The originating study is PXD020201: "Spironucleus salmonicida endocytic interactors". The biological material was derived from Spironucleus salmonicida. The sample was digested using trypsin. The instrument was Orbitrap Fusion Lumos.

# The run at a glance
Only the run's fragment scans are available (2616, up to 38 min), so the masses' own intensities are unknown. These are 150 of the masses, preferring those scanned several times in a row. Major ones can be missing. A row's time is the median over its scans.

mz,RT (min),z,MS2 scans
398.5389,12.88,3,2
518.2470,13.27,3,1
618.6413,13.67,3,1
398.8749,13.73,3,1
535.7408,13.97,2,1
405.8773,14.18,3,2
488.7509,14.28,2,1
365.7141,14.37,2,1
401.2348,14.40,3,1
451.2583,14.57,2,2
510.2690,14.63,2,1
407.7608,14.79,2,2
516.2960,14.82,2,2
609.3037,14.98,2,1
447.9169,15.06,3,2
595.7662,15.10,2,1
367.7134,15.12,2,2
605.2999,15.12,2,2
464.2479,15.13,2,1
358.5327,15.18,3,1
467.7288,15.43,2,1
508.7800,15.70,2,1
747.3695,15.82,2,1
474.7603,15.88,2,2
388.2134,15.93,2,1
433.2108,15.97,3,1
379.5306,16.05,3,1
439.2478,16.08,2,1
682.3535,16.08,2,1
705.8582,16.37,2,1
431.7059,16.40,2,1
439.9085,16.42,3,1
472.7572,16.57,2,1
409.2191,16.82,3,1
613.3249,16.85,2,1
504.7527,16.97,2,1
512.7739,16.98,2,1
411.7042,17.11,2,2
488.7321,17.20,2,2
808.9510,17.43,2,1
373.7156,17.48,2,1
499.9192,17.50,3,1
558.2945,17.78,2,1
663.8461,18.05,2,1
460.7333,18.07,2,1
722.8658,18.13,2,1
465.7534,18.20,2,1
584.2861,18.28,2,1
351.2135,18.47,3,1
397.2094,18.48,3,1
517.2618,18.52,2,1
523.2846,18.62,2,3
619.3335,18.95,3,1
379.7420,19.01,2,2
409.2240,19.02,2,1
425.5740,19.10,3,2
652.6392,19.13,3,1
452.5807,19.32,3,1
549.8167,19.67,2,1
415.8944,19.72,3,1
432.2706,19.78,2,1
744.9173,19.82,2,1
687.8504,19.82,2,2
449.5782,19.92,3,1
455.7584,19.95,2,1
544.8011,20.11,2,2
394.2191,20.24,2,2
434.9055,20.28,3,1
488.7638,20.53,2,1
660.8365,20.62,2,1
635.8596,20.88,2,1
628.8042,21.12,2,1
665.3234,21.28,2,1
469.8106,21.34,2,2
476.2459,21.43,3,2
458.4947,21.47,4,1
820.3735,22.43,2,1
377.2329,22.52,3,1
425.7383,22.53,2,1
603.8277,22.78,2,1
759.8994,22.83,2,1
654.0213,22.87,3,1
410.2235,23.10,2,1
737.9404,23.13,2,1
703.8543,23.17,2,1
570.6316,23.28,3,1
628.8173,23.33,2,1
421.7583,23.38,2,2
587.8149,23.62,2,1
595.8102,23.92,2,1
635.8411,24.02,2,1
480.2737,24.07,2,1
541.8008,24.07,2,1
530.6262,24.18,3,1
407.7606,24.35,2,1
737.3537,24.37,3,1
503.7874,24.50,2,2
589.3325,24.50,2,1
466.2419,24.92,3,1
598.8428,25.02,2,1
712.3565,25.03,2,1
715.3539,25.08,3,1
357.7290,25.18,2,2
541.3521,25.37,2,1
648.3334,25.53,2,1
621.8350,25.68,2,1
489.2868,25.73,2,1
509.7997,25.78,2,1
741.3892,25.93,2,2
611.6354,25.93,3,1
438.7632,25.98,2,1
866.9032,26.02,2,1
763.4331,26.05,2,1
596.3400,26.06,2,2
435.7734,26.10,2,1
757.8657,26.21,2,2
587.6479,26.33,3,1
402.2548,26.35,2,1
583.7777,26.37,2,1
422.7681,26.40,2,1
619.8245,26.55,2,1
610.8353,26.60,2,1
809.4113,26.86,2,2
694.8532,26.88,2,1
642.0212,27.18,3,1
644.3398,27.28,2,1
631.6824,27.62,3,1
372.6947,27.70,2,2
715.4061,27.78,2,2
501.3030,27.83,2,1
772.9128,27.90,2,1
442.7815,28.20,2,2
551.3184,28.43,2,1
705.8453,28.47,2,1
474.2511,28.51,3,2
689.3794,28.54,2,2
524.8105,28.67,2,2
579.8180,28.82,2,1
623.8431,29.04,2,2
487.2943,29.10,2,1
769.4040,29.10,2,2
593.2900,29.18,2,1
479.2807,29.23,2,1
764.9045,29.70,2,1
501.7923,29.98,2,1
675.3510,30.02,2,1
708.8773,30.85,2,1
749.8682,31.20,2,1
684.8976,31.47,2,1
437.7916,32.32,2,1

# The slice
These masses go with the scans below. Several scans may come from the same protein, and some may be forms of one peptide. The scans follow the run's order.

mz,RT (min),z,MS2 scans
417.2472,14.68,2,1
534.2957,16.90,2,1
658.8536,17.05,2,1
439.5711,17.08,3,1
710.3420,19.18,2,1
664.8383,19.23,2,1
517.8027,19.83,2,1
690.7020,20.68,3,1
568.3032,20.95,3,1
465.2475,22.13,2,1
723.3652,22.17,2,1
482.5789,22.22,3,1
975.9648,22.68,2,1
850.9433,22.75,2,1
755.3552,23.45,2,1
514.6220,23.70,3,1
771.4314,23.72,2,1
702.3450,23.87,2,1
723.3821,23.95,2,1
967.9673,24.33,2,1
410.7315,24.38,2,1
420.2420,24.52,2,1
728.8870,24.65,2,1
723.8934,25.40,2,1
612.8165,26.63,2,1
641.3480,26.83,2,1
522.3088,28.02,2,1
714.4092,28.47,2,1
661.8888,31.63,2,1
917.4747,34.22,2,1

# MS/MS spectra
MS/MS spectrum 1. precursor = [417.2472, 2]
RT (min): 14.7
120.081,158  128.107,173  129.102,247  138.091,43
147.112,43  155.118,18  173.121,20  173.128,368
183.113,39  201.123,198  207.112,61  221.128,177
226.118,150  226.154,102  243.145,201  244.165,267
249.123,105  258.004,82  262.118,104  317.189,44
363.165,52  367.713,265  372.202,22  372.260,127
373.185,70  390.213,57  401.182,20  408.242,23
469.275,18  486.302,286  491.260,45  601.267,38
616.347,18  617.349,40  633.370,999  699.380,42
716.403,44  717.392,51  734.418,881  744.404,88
Interpreted peaks: 147.112 = y1 +K, 244.165 = y2 +P, 372.260 = y3 +K, 486.302 = y4 +N, 633.370 = y5 +F, 317.189 = y5++, 734.418 = y6 +T, 367.713 = y6++, 201.123 = b2 +VT, 129.102 = y1-H2O, 226.154 = y2-H2O, 469.275 = y4-NH3, 616.347 = y5-NH3, 716.403 = y6-H2O, 717.392 = y6-NH3, 183.113 = b2-H2O, 173.128 = a2, 408.242 = prec-H2O++, 221.128 = internal TF-CO, 243.145 = internal NK, 249.123 = internal TF, 262.118 = internal FN, 363.165 = internal TFN, 390.213 = internal FNK, 491.260 = internal TFNK, 120.081 = immonium F
Peptide call: VTFNKPK, probability 99%

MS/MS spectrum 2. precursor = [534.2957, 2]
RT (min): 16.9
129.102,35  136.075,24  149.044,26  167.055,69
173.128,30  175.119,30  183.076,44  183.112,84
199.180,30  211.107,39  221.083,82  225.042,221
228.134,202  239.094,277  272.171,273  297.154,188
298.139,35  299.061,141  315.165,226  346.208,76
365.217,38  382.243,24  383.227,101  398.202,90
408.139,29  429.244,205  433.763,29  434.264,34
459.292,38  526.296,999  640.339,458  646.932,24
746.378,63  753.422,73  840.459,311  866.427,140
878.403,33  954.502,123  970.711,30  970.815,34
Interpreted peaks: 429.244 = y4, 526.296 = y5 +P, 640.339 = y6 +N, 753.422 = y7 +I, 840.459 = y8 +S, 954.502 = y9 +N, 228.134 = b2 +LN, 315.165 = b3 +S, 129.102 = y1-H2O, 211.107 = b2-NH3, 297.154 = b3-H2O, 298.139 = b3-NH3
Peptide call: LNSINPPQGK, probability 99%

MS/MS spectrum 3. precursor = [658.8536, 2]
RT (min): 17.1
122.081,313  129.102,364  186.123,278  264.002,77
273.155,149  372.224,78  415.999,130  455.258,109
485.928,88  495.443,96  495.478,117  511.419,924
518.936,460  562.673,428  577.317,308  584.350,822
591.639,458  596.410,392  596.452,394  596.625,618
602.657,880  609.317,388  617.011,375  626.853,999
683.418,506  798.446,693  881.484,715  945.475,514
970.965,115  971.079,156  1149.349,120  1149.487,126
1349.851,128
Interpreted peaks: 584.350 = y6, 683.418 = y7 +V, 798.446 = y8 +D, 945.475 = y9 +M(ox), 609.317 = y12++ +SGK, 372.224 = b4, 881.484 = y9-CH4SO, 577.317 = y12-CH4SO++, 455.258 = b5-CH4SO, 626.853 = prec-CH4SO++, 273.155 = internal SGK
Peptide call: VSGKM(ox)DVGPALAR, probability 90%

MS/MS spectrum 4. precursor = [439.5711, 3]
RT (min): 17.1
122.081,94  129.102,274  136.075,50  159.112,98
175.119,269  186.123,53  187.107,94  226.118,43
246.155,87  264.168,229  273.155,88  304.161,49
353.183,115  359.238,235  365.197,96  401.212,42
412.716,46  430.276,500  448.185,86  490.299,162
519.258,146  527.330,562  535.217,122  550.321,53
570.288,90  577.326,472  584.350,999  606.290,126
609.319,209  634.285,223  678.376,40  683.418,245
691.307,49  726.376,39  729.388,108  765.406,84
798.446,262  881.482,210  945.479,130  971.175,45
The same neutral mass as scan 3, in a different charge state and at about the same time. The peaks in common include that scan's y6, y7, y8, y9 and y12++.
Interpreted peaks: 175.119 = y1 +R, 246.155 = y2 +A, 359.238 = y3 +L, 430.276 = y4 +A, 527.330 = y5 +P, 264.168 = y5++, 584.350 = y6 +G, 683.418 = y7 +V, 798.446 = y8 +D, 945.479 = y9 +M(ox), 609.319 = y12++ +SGK, 187.107 = b2 +VS, 519.258 = b5 +GKM(ox), 634.285 = b6 +D, 881.482 = y9-CH4SO, 226.118 = b3-H2O, 570.288 = b6-CH4SO, 726.376 = b8-CH4SO, 159.112 = a2, 606.290 = a6, 186.123 = internal GK, 273.155 = internal SGK, 448.185 = internal GKM(ox)D
Peptide call: VSGKM(ox)DVGPALAR, probability 99%

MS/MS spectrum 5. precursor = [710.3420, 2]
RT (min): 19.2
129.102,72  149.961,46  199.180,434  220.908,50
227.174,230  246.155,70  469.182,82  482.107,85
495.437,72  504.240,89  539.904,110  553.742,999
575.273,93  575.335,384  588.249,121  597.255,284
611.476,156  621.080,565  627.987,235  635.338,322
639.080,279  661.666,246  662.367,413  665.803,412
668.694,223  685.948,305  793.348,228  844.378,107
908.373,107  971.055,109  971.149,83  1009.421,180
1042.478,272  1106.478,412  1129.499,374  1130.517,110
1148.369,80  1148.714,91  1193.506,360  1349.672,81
Interpreted peaks: 246.155 = y2 +AR, 504.240 = y4 +EE, 575.273 = y5 +A, 793.348 = y7 +M(ox)A, 908.373 = y8 +D, 1009.421 = y9 +T, 1106.478 = y10 +P, 553.742 = y10++, 1193.506 = y11 +S, 597.255 = y11++, 227.174 = b2 +II, 844.378 = y8-CH4SO, 1042.478 = y10-CH4SO, 588.249 = y11-H2O++, 199.180 = a2
Peptide call: IISPTDM(ox)AAEEAR, probability 99%

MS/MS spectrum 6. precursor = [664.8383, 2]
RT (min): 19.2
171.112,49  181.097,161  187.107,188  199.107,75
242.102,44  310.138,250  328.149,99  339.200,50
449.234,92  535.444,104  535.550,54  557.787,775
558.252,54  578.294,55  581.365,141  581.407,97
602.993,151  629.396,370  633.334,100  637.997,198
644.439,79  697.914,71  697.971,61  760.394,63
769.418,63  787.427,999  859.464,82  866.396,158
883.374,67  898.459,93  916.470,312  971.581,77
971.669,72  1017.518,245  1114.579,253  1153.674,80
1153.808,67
Interpreted peaks: 449.234 = y4, 787.427 = y7 +PLQ, 916.470 = y8 +E, 1017.518 = y9 +T, 1114.579 = y10 +P, 557.787 = y10++, 769.418 = y7-H2O, 898.459 = y8-H2O, 187.107 = a2, 171.112 = internal PT-CO, 181.097 = internal PT-H2O, 199.107 = internal PT, 310.138 = internal PTE-H2O, 328.149 = internal PTE, 339.200 = internal PLQ
Peptide call: DVPTEPLQTNSK, probability 90%

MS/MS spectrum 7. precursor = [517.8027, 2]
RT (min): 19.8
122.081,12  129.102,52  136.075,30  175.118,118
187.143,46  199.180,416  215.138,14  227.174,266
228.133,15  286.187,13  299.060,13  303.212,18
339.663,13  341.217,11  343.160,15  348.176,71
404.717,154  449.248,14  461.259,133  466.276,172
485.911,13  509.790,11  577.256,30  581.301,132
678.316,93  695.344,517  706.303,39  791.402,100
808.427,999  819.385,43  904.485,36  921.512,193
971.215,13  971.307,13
Interpreted peaks: 175.118 = y1 +R, 303.212 = y2 +K, 466.276 = y3 +Y, 581.301 = y4 +D, 695.344 = y5 +N, 348.176 = y5++, 808.427 = y6 +L, 404.717 = y6++, 921.512 = y7 +L, 461.259 = y7++, 227.174 = b2 +IL, 286.187 = y2-NH3, 449.248 = y3-NH3, 678.316 = y5-NH3, 339.663 = y5-NH3++, 791.402 = y6-NH3, 904.485 = y7-NH3, 199.180 = a2, 228.133 = internal LN, 341.217 = internal LLN, 343.160 = internal LND, 136.075 = immonium Y
Peptide call: ILLNDYKR, probability 99%

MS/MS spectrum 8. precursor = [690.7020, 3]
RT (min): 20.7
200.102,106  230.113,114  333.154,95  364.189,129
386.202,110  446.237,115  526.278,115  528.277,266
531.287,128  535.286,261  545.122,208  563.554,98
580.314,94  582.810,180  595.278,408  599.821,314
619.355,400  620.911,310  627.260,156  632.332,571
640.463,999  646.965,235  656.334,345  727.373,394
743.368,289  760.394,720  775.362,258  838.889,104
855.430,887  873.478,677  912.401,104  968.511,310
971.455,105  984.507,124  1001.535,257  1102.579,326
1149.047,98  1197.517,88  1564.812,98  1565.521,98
Interpreted peaks: 531.287 = y4, 632.332 = y5 +T, 760.394 = y6 +Q, 873.478 = y7 +L, 1001.535 = y8 +Q, 1102.579 = y9 +T, 528.277 = b5, 656.334 = b6 +Q, 727.373 = b7 +A, 364.189 = b7++, 855.430 = b8 +Q, 968.511 = b9 +I, 535.286 = b10++ +T, 386.202 = y3-NH3, 743.368 = y6-NH3, 984.507 = y8-NH3, 599.821 = y10-NH3++, 526.278 = b10-H2O++, 200.102 = internal QA, 230.113 = internal TQ
Peptide call: KGNEVQAQITQLQTQQQK, probability 99%

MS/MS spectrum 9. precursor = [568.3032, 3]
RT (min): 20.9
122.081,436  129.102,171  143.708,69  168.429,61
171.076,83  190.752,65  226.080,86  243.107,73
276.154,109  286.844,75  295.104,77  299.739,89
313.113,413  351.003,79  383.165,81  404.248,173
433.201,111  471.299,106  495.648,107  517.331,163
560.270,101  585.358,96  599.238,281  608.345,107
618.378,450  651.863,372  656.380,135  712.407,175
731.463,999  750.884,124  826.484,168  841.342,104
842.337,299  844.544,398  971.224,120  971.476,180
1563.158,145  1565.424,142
Interpreted peaks: 276.154 = y2 +EK, 404.248 = y3 +K, 517.331 = y4 +L, 618.378 = y5 +T, 731.463 = y6 +L, 844.544 = y7 +I, 608.345 = y10++ +ENQ, 651.863 = y11++ +S, 129.102 = y1-H2O, 313.113 = b3-NH3, 383.165 = b4-H2O, 599.238 = b6-H2O, 841.342 = b8-H2O, 243.107 = internal NQ
Peptide call: QSNASENQILTLKEK, probability 98%

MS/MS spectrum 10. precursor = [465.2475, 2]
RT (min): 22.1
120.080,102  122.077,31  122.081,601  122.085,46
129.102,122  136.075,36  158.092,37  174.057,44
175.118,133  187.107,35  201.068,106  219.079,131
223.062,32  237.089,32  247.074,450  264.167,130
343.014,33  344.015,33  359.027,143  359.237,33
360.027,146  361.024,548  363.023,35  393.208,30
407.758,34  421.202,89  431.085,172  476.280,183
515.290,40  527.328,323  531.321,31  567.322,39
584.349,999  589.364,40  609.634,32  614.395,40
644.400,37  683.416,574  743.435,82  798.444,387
Compared with scan 4, this peptide measures about 387.21 Da lighter. Shared peaks include that scan's y1, y3, y5, y5++, y6, y7 and y8. Moved by the same mass: that scan's b6 to 247.074 (b2 here).
Interpreted peaks: 175.118 = y1 +R, 359.237 = y3 +LA, 527.328 = y5 +PA, 264.167 = y5++, 584.349 = y6 +G, 683.416 = y7 +V, 798.444 = y8 +D, 247.074 = b2 +MD, 158.092 = y1-NH3, 567.322 = y6-NH3, 219.079 = a2
Peptide call: MDVGPALAR, probability 99%

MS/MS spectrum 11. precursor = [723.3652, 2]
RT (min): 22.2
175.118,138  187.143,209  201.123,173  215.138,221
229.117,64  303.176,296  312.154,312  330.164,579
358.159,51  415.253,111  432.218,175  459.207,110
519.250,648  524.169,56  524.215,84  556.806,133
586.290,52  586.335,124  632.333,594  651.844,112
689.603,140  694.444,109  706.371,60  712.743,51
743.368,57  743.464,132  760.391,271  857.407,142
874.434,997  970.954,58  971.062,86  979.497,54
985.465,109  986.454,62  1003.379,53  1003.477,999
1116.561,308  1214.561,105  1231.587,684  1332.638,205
Interpreted peaks: 175.118 = y1 +R, 303.176 = y2 +Q, 432.218 = y3 +E, 519.250 = y4 +S, 632.333 = y5 +L, 760.391 = y6 +Q, 874.434 = y7 +N, 1003.477 = y8 +E, 1116.561 = y9 +L, 1231.587 = y10 +D, 1332.638 = y11 +T, 215.138 = b2 +IT, 330.164 = b3 +D, 743.368 = y6-NH3, 857.407 = y7-NH3, 985.465 = y8-H2O, 986.454 = y8-NH3, 1214.561 = y10-NH3, 312.154 = b3-H2O, 187.143 = a2, 201.123 = internal LS, 229.117 = internal DL, 358.159 = internal DLE, 459.207 = internal TDLE
Peptide call: ITDLENQLSEQR, probability 99%

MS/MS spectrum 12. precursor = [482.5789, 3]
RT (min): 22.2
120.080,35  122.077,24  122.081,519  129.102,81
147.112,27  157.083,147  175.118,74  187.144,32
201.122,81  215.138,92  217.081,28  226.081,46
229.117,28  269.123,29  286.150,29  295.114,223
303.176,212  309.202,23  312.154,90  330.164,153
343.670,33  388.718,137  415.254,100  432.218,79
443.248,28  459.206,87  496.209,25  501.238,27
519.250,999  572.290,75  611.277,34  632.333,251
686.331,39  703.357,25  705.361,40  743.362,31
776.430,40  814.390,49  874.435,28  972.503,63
Same neutral mass as scan 11, in a different charge state and at about the same time. Shared peaks include scan 11's b2, b3, y1, y2, y3, y4, y5 and y7.
Interpreted peaks: 175.118 = y1 +R, 303.176 = y2 +Q, 432.218 = y3 +E, 519.250 = y4 +S, 632.333 = y5 +L, 874.435 = y7 +NQ, 215.138 = b2 +IT, 330.164 = b3 +D, 443.248 = b4 +L, 572.290 = b5 +E, 686.331 = b6 +N, 814.390 = b7 +Q, 286.150 = y2-NH3, 501.238 = y4-H2O, 743.362 = y6-NH3, 312.154 = b3-H2O, 187.144 = a2, 415.254 = a4, 201.122 = internal LS, 217.081 = internal TD, 229.117 = internal DL, 459.206 = internal TDLE
Peptide call: ITDLENQLSEQR, probability 99%

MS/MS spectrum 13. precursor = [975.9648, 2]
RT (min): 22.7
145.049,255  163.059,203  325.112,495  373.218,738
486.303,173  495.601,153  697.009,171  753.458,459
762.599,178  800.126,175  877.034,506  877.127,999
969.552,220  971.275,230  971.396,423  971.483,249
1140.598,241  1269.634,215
Interpreted peaks: 373.218 = y3 +PTR, 486.303 = y4 +L, 753.458 = y7 +PVA, 1140.598 = y11, 1269.634 = y12 +E
Peptide call: GSM(ox)VYQEGDSQPVALPTR, probability 90%

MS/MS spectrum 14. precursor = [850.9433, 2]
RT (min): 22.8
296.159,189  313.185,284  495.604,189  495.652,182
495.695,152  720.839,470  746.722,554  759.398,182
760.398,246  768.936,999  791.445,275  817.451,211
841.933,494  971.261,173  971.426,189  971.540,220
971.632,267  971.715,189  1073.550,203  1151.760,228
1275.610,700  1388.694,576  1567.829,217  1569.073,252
Interpreted peaks: 759.398 = y6, 1073.550 = y9 +SNI, 1275.610 = y11 +SD, 1388.694 = y12 +L, 313.185 = b3 +QAI, 296.159 = b3-NH3, 841.933 = prec-H2O++
Peptide call: QAILSDSNINQEQIK, probability 90%

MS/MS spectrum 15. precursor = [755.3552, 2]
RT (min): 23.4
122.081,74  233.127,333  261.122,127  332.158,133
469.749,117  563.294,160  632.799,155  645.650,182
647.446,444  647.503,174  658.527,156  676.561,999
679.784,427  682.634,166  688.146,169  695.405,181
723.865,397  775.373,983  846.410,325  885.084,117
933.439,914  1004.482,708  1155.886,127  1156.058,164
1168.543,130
Interpreted peaks: 563.294 = y5, 775.373 = y7 +PD, 846.410 = y8 +A, 933.439 = y9 +S, 1004.482 = y10 +A, 632.799 = y12++ +PY, 233.127 = internal PY-CO, 261.122 = internal PY, 332.158 = internal PYA
Peptide call: SGTPYASAPDMSGLR, probability 90%

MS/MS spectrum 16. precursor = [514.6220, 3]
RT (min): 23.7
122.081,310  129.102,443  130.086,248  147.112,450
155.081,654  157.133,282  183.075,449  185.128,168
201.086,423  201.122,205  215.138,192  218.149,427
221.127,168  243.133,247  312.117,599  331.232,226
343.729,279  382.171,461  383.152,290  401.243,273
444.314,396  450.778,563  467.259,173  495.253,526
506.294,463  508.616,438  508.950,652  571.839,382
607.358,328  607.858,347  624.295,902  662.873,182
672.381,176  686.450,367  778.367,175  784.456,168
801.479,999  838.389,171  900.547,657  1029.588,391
Interpreted peaks: 147.112 = y1 +K, 218.149 = y2 +A, 331.232 = y3 +L, 444.314 = y4 +L, 686.450 = y6 +NK, 343.729 = y6++, 801.479 = y7 +D, 401.243 = y7++, 900.547 = y8 +V, 450.778 = y8++, 1029.588 = y9 +E, 571.839 = y10++ +L, 607.358 = y11++ +A, 129.102 = y1-H2O, 130.086 = y1-NH3, 201.122 = y2-NH3, 784.456 = y7-NH3, 506.294 = y9-H2O++, 662.873 = y12-H2O++, 183.075 = b2-NH3, 312.117 = b3-NH3, 382.171 = b4-H2O, 383.152 = b4-NH3, 495.253 = b5-H2O, 624.295 = b6-H2O, 838.389 = b8-H2O, 508.616 = prec-H2O+++, 157.133 = internal AL-CO, 185.128 = internal AL, 201.086 = internal AE, 215.138 = internal LE-CO, 243.133 = internal LE, 508.950 = prec-H2O+++ M+1, 607.858 = y11++ M+1
Peptide call: QAEALEVDNKLLAK, probability 99%

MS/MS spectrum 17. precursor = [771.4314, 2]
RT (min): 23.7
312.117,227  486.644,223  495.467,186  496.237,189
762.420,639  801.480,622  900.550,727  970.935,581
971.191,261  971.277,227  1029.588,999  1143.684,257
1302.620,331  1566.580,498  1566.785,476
Same neutral mass as scan 16, at another charge and at about the same time. Shared peaks include that scan's y7, y8 and y9.
Interpreted peaks: 801.480 = y7, 900.550 = y8 +V, 1029.588 = y9 +E, 312.117 = b3-NH3, 496.237 = b5-NH3, 762.420 = prec-H2O++
Peptide call: QAEALEVDNKLLAK, probability 60%

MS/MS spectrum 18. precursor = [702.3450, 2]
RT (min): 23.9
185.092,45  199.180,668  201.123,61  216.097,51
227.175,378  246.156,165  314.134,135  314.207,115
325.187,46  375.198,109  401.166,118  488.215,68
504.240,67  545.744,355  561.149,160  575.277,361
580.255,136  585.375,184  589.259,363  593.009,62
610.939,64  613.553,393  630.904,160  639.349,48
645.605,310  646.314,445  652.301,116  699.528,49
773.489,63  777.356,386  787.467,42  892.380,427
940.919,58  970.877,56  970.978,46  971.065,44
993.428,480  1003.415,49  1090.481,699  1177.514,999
Compared with scan 5, the neutral mass is about 15.99 Da lighter. The peaks in common include scan 5's b2, y2, y4 and y5. Shifted by that mass, divided by the ion's charge: that scan's y7 to 777.356, y8 to 892.380, y9 to 993.428, y10 to 1090.481, y10++ to 545.744.
Interpreted peaks: 246.156 = y2 +AR, 375.198 = y3 +E, 504.240 = y4 +E, 575.277 = y5 +A, 646.314 = y6 +A, 777.356 = y7 +M, 892.380 = y8 +D, 993.428 = y9 +T, 1090.481 = y10 +P, 545.744 = y10++, 1177.514 = y11 +S, 589.259 = y11++, 227.175 = b2 +II, 314.207 = b3 +S, 488.215 = y9-H2O++, 580.255 = y11-H2O++, 199.180 = a2, 185.092 = internal SP, 201.123 = internal IS, 314.134 = internal PTD, 401.166 = internal SPTD
Peptide call: IISPTDMAAEEAR, probability 99%

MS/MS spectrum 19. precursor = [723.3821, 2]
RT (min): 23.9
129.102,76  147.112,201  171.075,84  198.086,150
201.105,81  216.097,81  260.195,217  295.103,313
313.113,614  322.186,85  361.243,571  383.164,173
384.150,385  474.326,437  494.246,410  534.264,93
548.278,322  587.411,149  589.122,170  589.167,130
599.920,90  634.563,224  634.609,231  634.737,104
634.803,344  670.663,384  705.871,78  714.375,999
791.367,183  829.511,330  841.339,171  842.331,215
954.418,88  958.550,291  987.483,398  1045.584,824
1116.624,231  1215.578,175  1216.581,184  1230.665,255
Against scan 9, the neutral mass is about 257.14 Da lighter. Moved by the same mass: scan 9's y3 to 147.112 (y1 here), y4 to 260.195 (y2 here), y5 to 361.243 (y3 here), y6 to 474.326 (y4 here), y7 to 587.411 (y5 here).
Interpreted peaks: 147.112 = y1 +K, 260.195 = y2 +L, 361.243 = y3 +T, 474.326 = y4 +L, 587.411 = y5 +I, 829.511 = y7 +NQ, 958.550 = y8 +E, 1045.584 = y9 +S, 1116.624 = y10 +A, 1230.665 = y11 +N, 216.097 = b2 +QS, 129.102 = y1-H2O, 198.086 = b2-H2O, 313.113 = b3-NH3, 383.164 = b4-H2O, 384.150 = b4-NH3, 841.339 = b8-H2O, 842.331 = b8-NH3, 954.418 = b9-H2O, 714.375 = prec-H2O++
Peptide call: QSNASENQILTLK, probability 99%

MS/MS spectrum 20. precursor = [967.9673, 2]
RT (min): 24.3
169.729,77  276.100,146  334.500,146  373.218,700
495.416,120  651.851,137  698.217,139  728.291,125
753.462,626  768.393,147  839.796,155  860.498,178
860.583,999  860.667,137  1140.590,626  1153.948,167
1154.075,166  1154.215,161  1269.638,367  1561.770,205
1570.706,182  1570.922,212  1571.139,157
Relative to scan 13, the neutral mass is about 15.99 Da lighter. Shared peaks include that scan's y3, y7, y11 and y12.
Interpreted peaks: 373.218 = y3 +PTR, 753.462 = y7, 1140.590 = y11, 1269.638 = y12 +E, 276.100 = b3 +GSM
Peptide call: GSMVYQEGDSQPVALPTR, probability 90%

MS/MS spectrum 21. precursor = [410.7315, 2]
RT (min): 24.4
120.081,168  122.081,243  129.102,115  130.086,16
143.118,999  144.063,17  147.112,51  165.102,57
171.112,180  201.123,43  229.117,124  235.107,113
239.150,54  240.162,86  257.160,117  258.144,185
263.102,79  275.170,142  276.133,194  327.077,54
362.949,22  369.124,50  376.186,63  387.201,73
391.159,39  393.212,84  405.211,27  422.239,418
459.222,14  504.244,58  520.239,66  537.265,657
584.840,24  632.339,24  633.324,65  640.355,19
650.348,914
Interpreted peaks: 147.112 = y1 +K, 275.170 = y2 +Q, 422.239 = y3 +F, 537.265 = y4 +D, 650.348 = y5 +I, 171.112 = b2 +GI, 129.102 = y1-H2O, 130.086 = y1-NH3, 257.160 = y2-H2O, 258.144 = y2-NH3, 405.211 = y3-NH3, 520.239 = y4-NH3, 632.339 = y5-H2O, 633.324 = y5-NH3, 143.118 = a2, 201.123 = internal ID-CO, 229.117 = internal ID, 235.107 = internal DF-CO, 263.102 = internal DF, 276.133 = internal FQ, 376.186 = internal IDF, 391.159 = internal DFQ, 504.244 = internal IDFQ, 120.081 = immonium F
Peptide call: GIIDFQK, probability 95%

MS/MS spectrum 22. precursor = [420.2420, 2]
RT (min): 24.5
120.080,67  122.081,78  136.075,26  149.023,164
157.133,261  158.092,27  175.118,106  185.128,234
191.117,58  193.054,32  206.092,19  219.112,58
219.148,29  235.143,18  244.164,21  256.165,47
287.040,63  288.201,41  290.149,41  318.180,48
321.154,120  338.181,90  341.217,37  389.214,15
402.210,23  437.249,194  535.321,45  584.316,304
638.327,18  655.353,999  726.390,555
Interpreted peaks: 175.118 = y1 +R, 338.181 = y2 +Y, 437.249 = y3 +V, 584.316 = y4 +F, 655.353 = y5 +A, 726.390 = y6 +A, 185.128 = b2 +LA, 256.165 = b3 +A, 158.092 = y1-NH3, 321.154 = y2-NH3, 638.327 = y5-NH3, 157.133 = a2, 191.117 = internal AF-CO, 219.112 = internal AF, 290.149 = internal AAF, 318.180 = internal AFV, 389.214 = internal AAFV, 120.080 = immonium F, 136.075 = immonium Y
Peptide call: LAAFVYR, probability 99%

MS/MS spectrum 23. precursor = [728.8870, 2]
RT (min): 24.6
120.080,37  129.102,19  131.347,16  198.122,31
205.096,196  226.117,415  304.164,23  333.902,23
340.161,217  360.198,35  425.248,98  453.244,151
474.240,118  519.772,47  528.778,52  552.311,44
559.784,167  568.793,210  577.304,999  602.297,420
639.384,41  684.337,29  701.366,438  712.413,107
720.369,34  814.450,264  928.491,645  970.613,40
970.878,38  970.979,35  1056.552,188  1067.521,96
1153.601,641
Interpreted peaks: 360.198 = y3 +NAR, 474.240 = y4 +N, 602.297 = y5 +Q, 701.366 = y6 +V, 814.450 = y7 +L, 928.491 = y8 +N, 1056.552 = y9 +Q, 528.778 = y9++, 1153.601 = y10 +P, 577.304 = y10++, 205.096 = b2 +FG, 304.164 = b3 +V, 684.337 = y6-NH3, 568.793 = y10-NH3++, 720.369 = prec-NH3++, 198.122 = internal PQ-CO, 226.117 = internal PQ, 340.161 = internal PQN, 453.244 = internal PQNL, 552.311 = internal PQNLV, 120.080 = immonium F
Peptide call: FGVPQNLVQNNAR, probability 99%

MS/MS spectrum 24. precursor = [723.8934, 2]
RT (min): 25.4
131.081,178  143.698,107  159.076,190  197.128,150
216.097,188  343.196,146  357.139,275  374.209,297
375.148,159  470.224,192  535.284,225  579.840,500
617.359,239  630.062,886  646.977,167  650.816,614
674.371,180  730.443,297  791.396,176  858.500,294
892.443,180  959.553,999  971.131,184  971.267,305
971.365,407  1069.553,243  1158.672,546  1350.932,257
Interpreted peaks: 617.359 = y5, 730.443 = y6 +L, 858.500 = y7 +Q, 959.553 = y8 +T, 159.076 = b2 +SA, 375.148 = b4 +TD, 357.139 = b4-H2O, 470.224 = b5-H2O, 131.081 = a2, 343.196 = internal LTQ
Peptide call: SATDLTQLQQITK, probability 99%

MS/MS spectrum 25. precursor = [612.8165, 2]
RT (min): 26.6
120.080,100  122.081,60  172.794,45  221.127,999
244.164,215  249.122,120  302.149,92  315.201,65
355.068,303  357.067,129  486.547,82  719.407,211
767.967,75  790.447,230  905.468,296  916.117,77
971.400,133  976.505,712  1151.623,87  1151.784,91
Interpreted peaks: 244.164 = y2 +PK, 315.201 = y3 +A, 719.407 = y7, 790.447 = y8 +A, 905.468 = y9 +D, 976.505 = y10 +A, 249.122 = b2 +TF, 302.149 = b3-H2O, 221.127 = a2, 120.080 = immonium F
Peptide call: TFADAGFISAPK, probability 99%

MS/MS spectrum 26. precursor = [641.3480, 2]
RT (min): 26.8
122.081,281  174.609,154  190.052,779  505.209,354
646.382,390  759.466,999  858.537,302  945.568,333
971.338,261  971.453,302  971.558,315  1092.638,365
Interpreted peaks: 646.382 = y6, 759.466 = y7 +L, 858.537 = y8 +V, 945.568 = y9 +S, 1092.638 = y10 +F, 190.052 = b1 +(ac)-M(ox), 505.209 = b4-H2O
Peptide call: (ac)-M(ox)FSVLGSNIKK, probability 99%

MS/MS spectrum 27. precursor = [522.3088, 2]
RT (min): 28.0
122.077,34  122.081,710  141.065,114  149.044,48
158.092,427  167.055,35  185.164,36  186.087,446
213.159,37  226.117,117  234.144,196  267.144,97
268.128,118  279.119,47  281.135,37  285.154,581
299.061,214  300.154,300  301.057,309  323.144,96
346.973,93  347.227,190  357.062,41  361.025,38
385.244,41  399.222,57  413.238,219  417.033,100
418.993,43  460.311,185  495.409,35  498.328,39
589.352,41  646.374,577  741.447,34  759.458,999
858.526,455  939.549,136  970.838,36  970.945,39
Interpreted peaks: 234.144 = y2 +SK, 347.227 = y3 +L, 460.311 = y4 +I, 589.352 = y5 +E, 646.374 = y6 +G, 759.458 = y7 +L, 858.526 = y8 +V, 186.087 = b2 +NA, 285.154 = b3 +V, 741.447 = y7-H2O, 267.144 = b3-H2O, 268.128 = b3-NH3, 158.092 = a2, 185.164 = internal VL-CO, 213.159 = internal VL, 300.154 = internal LGE, 399.222 = internal VLGE, 413.238 = internal LGEI
Peptide call: NAVLGEILSK, probability 99%

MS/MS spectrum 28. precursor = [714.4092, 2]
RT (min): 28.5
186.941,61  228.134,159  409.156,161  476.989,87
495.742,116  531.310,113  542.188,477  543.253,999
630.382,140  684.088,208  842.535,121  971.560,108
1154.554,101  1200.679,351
Interpreted peaks: 531.310 = y5, 630.382 = y6 +V, 842.535 = y8 +LV, 1200.679 = y11 +TEQ, 228.134 = b2 +VQ
Peptide call: VQTEQLVVGDLVK, probability 90%

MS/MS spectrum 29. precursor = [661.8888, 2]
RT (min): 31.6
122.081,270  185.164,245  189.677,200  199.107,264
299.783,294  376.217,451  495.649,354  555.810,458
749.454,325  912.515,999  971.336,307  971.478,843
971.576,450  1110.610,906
Interpreted peaks: 376.217 = y3 +TQK, 749.454 = y6 +FLI, 912.515 = y7 +Y, 1110.610 = y9 +PT, 555.810 = y9++, 185.164 = a2, 199.107 = internal PT
Peptide call: IVPTYFLITQK, probability 90%

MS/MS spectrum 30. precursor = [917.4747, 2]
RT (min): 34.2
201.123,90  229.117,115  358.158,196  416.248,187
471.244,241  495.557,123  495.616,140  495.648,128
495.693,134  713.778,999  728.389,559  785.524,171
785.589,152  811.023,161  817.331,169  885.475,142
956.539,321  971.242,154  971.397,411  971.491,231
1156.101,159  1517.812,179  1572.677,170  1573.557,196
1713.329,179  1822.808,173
Interpreted peaks: 416.248 = y4, 728.389 = y7 +PSQ, 229.117 = b2 +DI, 358.158 = b3 +E, 471.244 = b4 +I, 201.123 = a2
Peptide call: DIEIVNFFQPSQPATK, probability 90%

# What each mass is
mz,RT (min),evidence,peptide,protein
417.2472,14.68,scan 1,VTFNKPK,Uncharacterized protein (A0A9P8LTZ9)
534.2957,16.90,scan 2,LNSINPPQGK,Uncharacterized protein (A0A9P8LTZ9)
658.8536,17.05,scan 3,VSGKM(ox)DVGPALAR,F-box/LRR-repeat protein 15/At3g58940/PEG3-like LRR domain-containing protein (V6LWE1)
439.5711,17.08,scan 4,VSGKM(ox)DVGPALAR,F-box/LRR-repeat protein 15/At3g58940/PEG3-like LRR domain-containing protein (V6LWE1)
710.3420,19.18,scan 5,IISPTDM(ox)AAEEAR,Uncharacterized protein (A0A9P8LTZ9)
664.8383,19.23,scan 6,DVPTEPLQTNSK,Bardet-Biedl syndrome 1 N-terminal domain-containing protein (V6M5Q1)
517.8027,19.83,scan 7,ILLNDYKR,Uncharacterized protein (V6LVG9)
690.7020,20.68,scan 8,KGNEVQAQITQLQTQQQK,Uncharacterized protein (A0A9P8LTZ9)
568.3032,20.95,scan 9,QSNASENQILTLKEK,Uncharacterized protein (V6LVG9)
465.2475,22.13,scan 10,MDVGPALAR,F-box/LRR-repeat protein 15/At3g58940/PEG3-like LRR domain-containing protein (V6LWE1)
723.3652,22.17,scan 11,ITDLENQLSEQR,Uncharacterized protein (V6LVG9)
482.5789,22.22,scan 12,ITDLENQLSEQR,Uncharacterized protein (V6LVG9)
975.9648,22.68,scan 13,GSM(ox)VYQEGDSQPVALPTR,F-box/LRR-repeat protein 15/At3g58940/PEG3-like LRR domain-containing protein (V6LWE1)
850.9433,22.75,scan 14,QAILSDSNINQEQIK,Uncharacterized protein (V6LVG9)
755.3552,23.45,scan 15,SGTPYASAPDMSGLR,F-box/LRR-repeat protein 15/At3g58940/PEG3-like LRR domain-containing protein (V6LWE1)
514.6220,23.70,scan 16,QAEALEVDNKLLAK,Uncharacterized protein (V6LVG9)
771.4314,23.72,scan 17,QAEALEVDNKLLAK (uncertain),"Uncharacterized protein (V6LVG9), if the peptide is right"
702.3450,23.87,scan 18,IISPTDMAAEEAR,Uncharacterized protein (A0A9P8LTZ9)
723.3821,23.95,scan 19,QSNASENQILTLK,Uncharacterized protein (V6LVG9)
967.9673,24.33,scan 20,GSMVYQEGDSQPVALPTR,F-box/LRR-repeat protein 15/At3g58940/PEG3-like LRR domain-containing protein (V6LWE1)
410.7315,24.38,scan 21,GIIDFQK,Uncharacterized protein (V6LUF2)
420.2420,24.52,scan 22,LAAFVYR,F-box/LRR-repeat protein 15/At3g58940/PEG3-like LRR domain-containing protein (V6LWE1)
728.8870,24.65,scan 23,FGVPQNLVQNNAR,Uncharacterized protein (A0A9P8LTZ9)
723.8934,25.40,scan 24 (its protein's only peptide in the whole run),SATDLTQLQQITK,HECT-type E3 ubiquitin transferase (V6LNF0) (rests on one peptide)
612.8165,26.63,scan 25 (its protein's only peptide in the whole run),TFADAGFISAPK,Tubulin--tyrosine ligase-like protein 5 (V6LL13) (rests on one peptide)
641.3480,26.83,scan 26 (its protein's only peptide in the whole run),(ac)-M(ox)FSVLGSNIKK,Uncharacterized protein (V6LU39) (rests on one peptide)
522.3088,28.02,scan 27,NAVLGEILSK,Bardet-Biedl syndrome 1 N-terminal domain-containing protein (V6M5Q1)
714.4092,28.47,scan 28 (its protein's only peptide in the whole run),VQTEQLVVGDLVK,Potassium-transporting ATPase alpha chain 1 (V6LMK9) (rests on one peptide)
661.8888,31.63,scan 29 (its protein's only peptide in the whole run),IVPTYFLITQK,C2H2-type domain-containing protein (V6LSJ7) (rests on one peptide)
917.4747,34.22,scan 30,DIEIVNFFQPSQPATK,Uncharacterized protein (V6LUF2)

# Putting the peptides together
- Scans 1, 2, 5, 8, 18 and 23: 5 peptides of Uncharacterized protein (SS50377_23922, A0A9P8LTZ9). These scans cover residues 35-44, 106-123, 166-178 and 285-304 of its 462 residues.
- Scans 3, 4, 10, 13, 15, 20 and 22: 5 peptides of F-box/LRR-repeat protein 15/At3g58940/PEG3-like LRR domain-containing protein (SS50377_10993, V6LWE1). These scans cover residues 83-95, 159-173 and 645-669 of its 684 residues.
- Scans 6 and 27: 2 peptides of Bardet-Biedl syndrome 1 N-terminal domain-containing protein (SS50377_11277, V6M5Q1). These scans cover residues 9-20 and 477-486 of its 603 residues.
- Scans 7, 9, 11, 12, 14, 16 and 19: 6 peptides of Uncharacterized protein (SS50377_11570, V6LVG9). These scans cover residues 96-110, 164-197 and 340-354 of its 424 residues. Scan 17 may belong here too.
- Scans 21 and 30: 2 peptides of Uncharacterized protein (SS50377_12608, V6LUF2). These scans cover residues 293-308 and 407-413 of its 413 residues.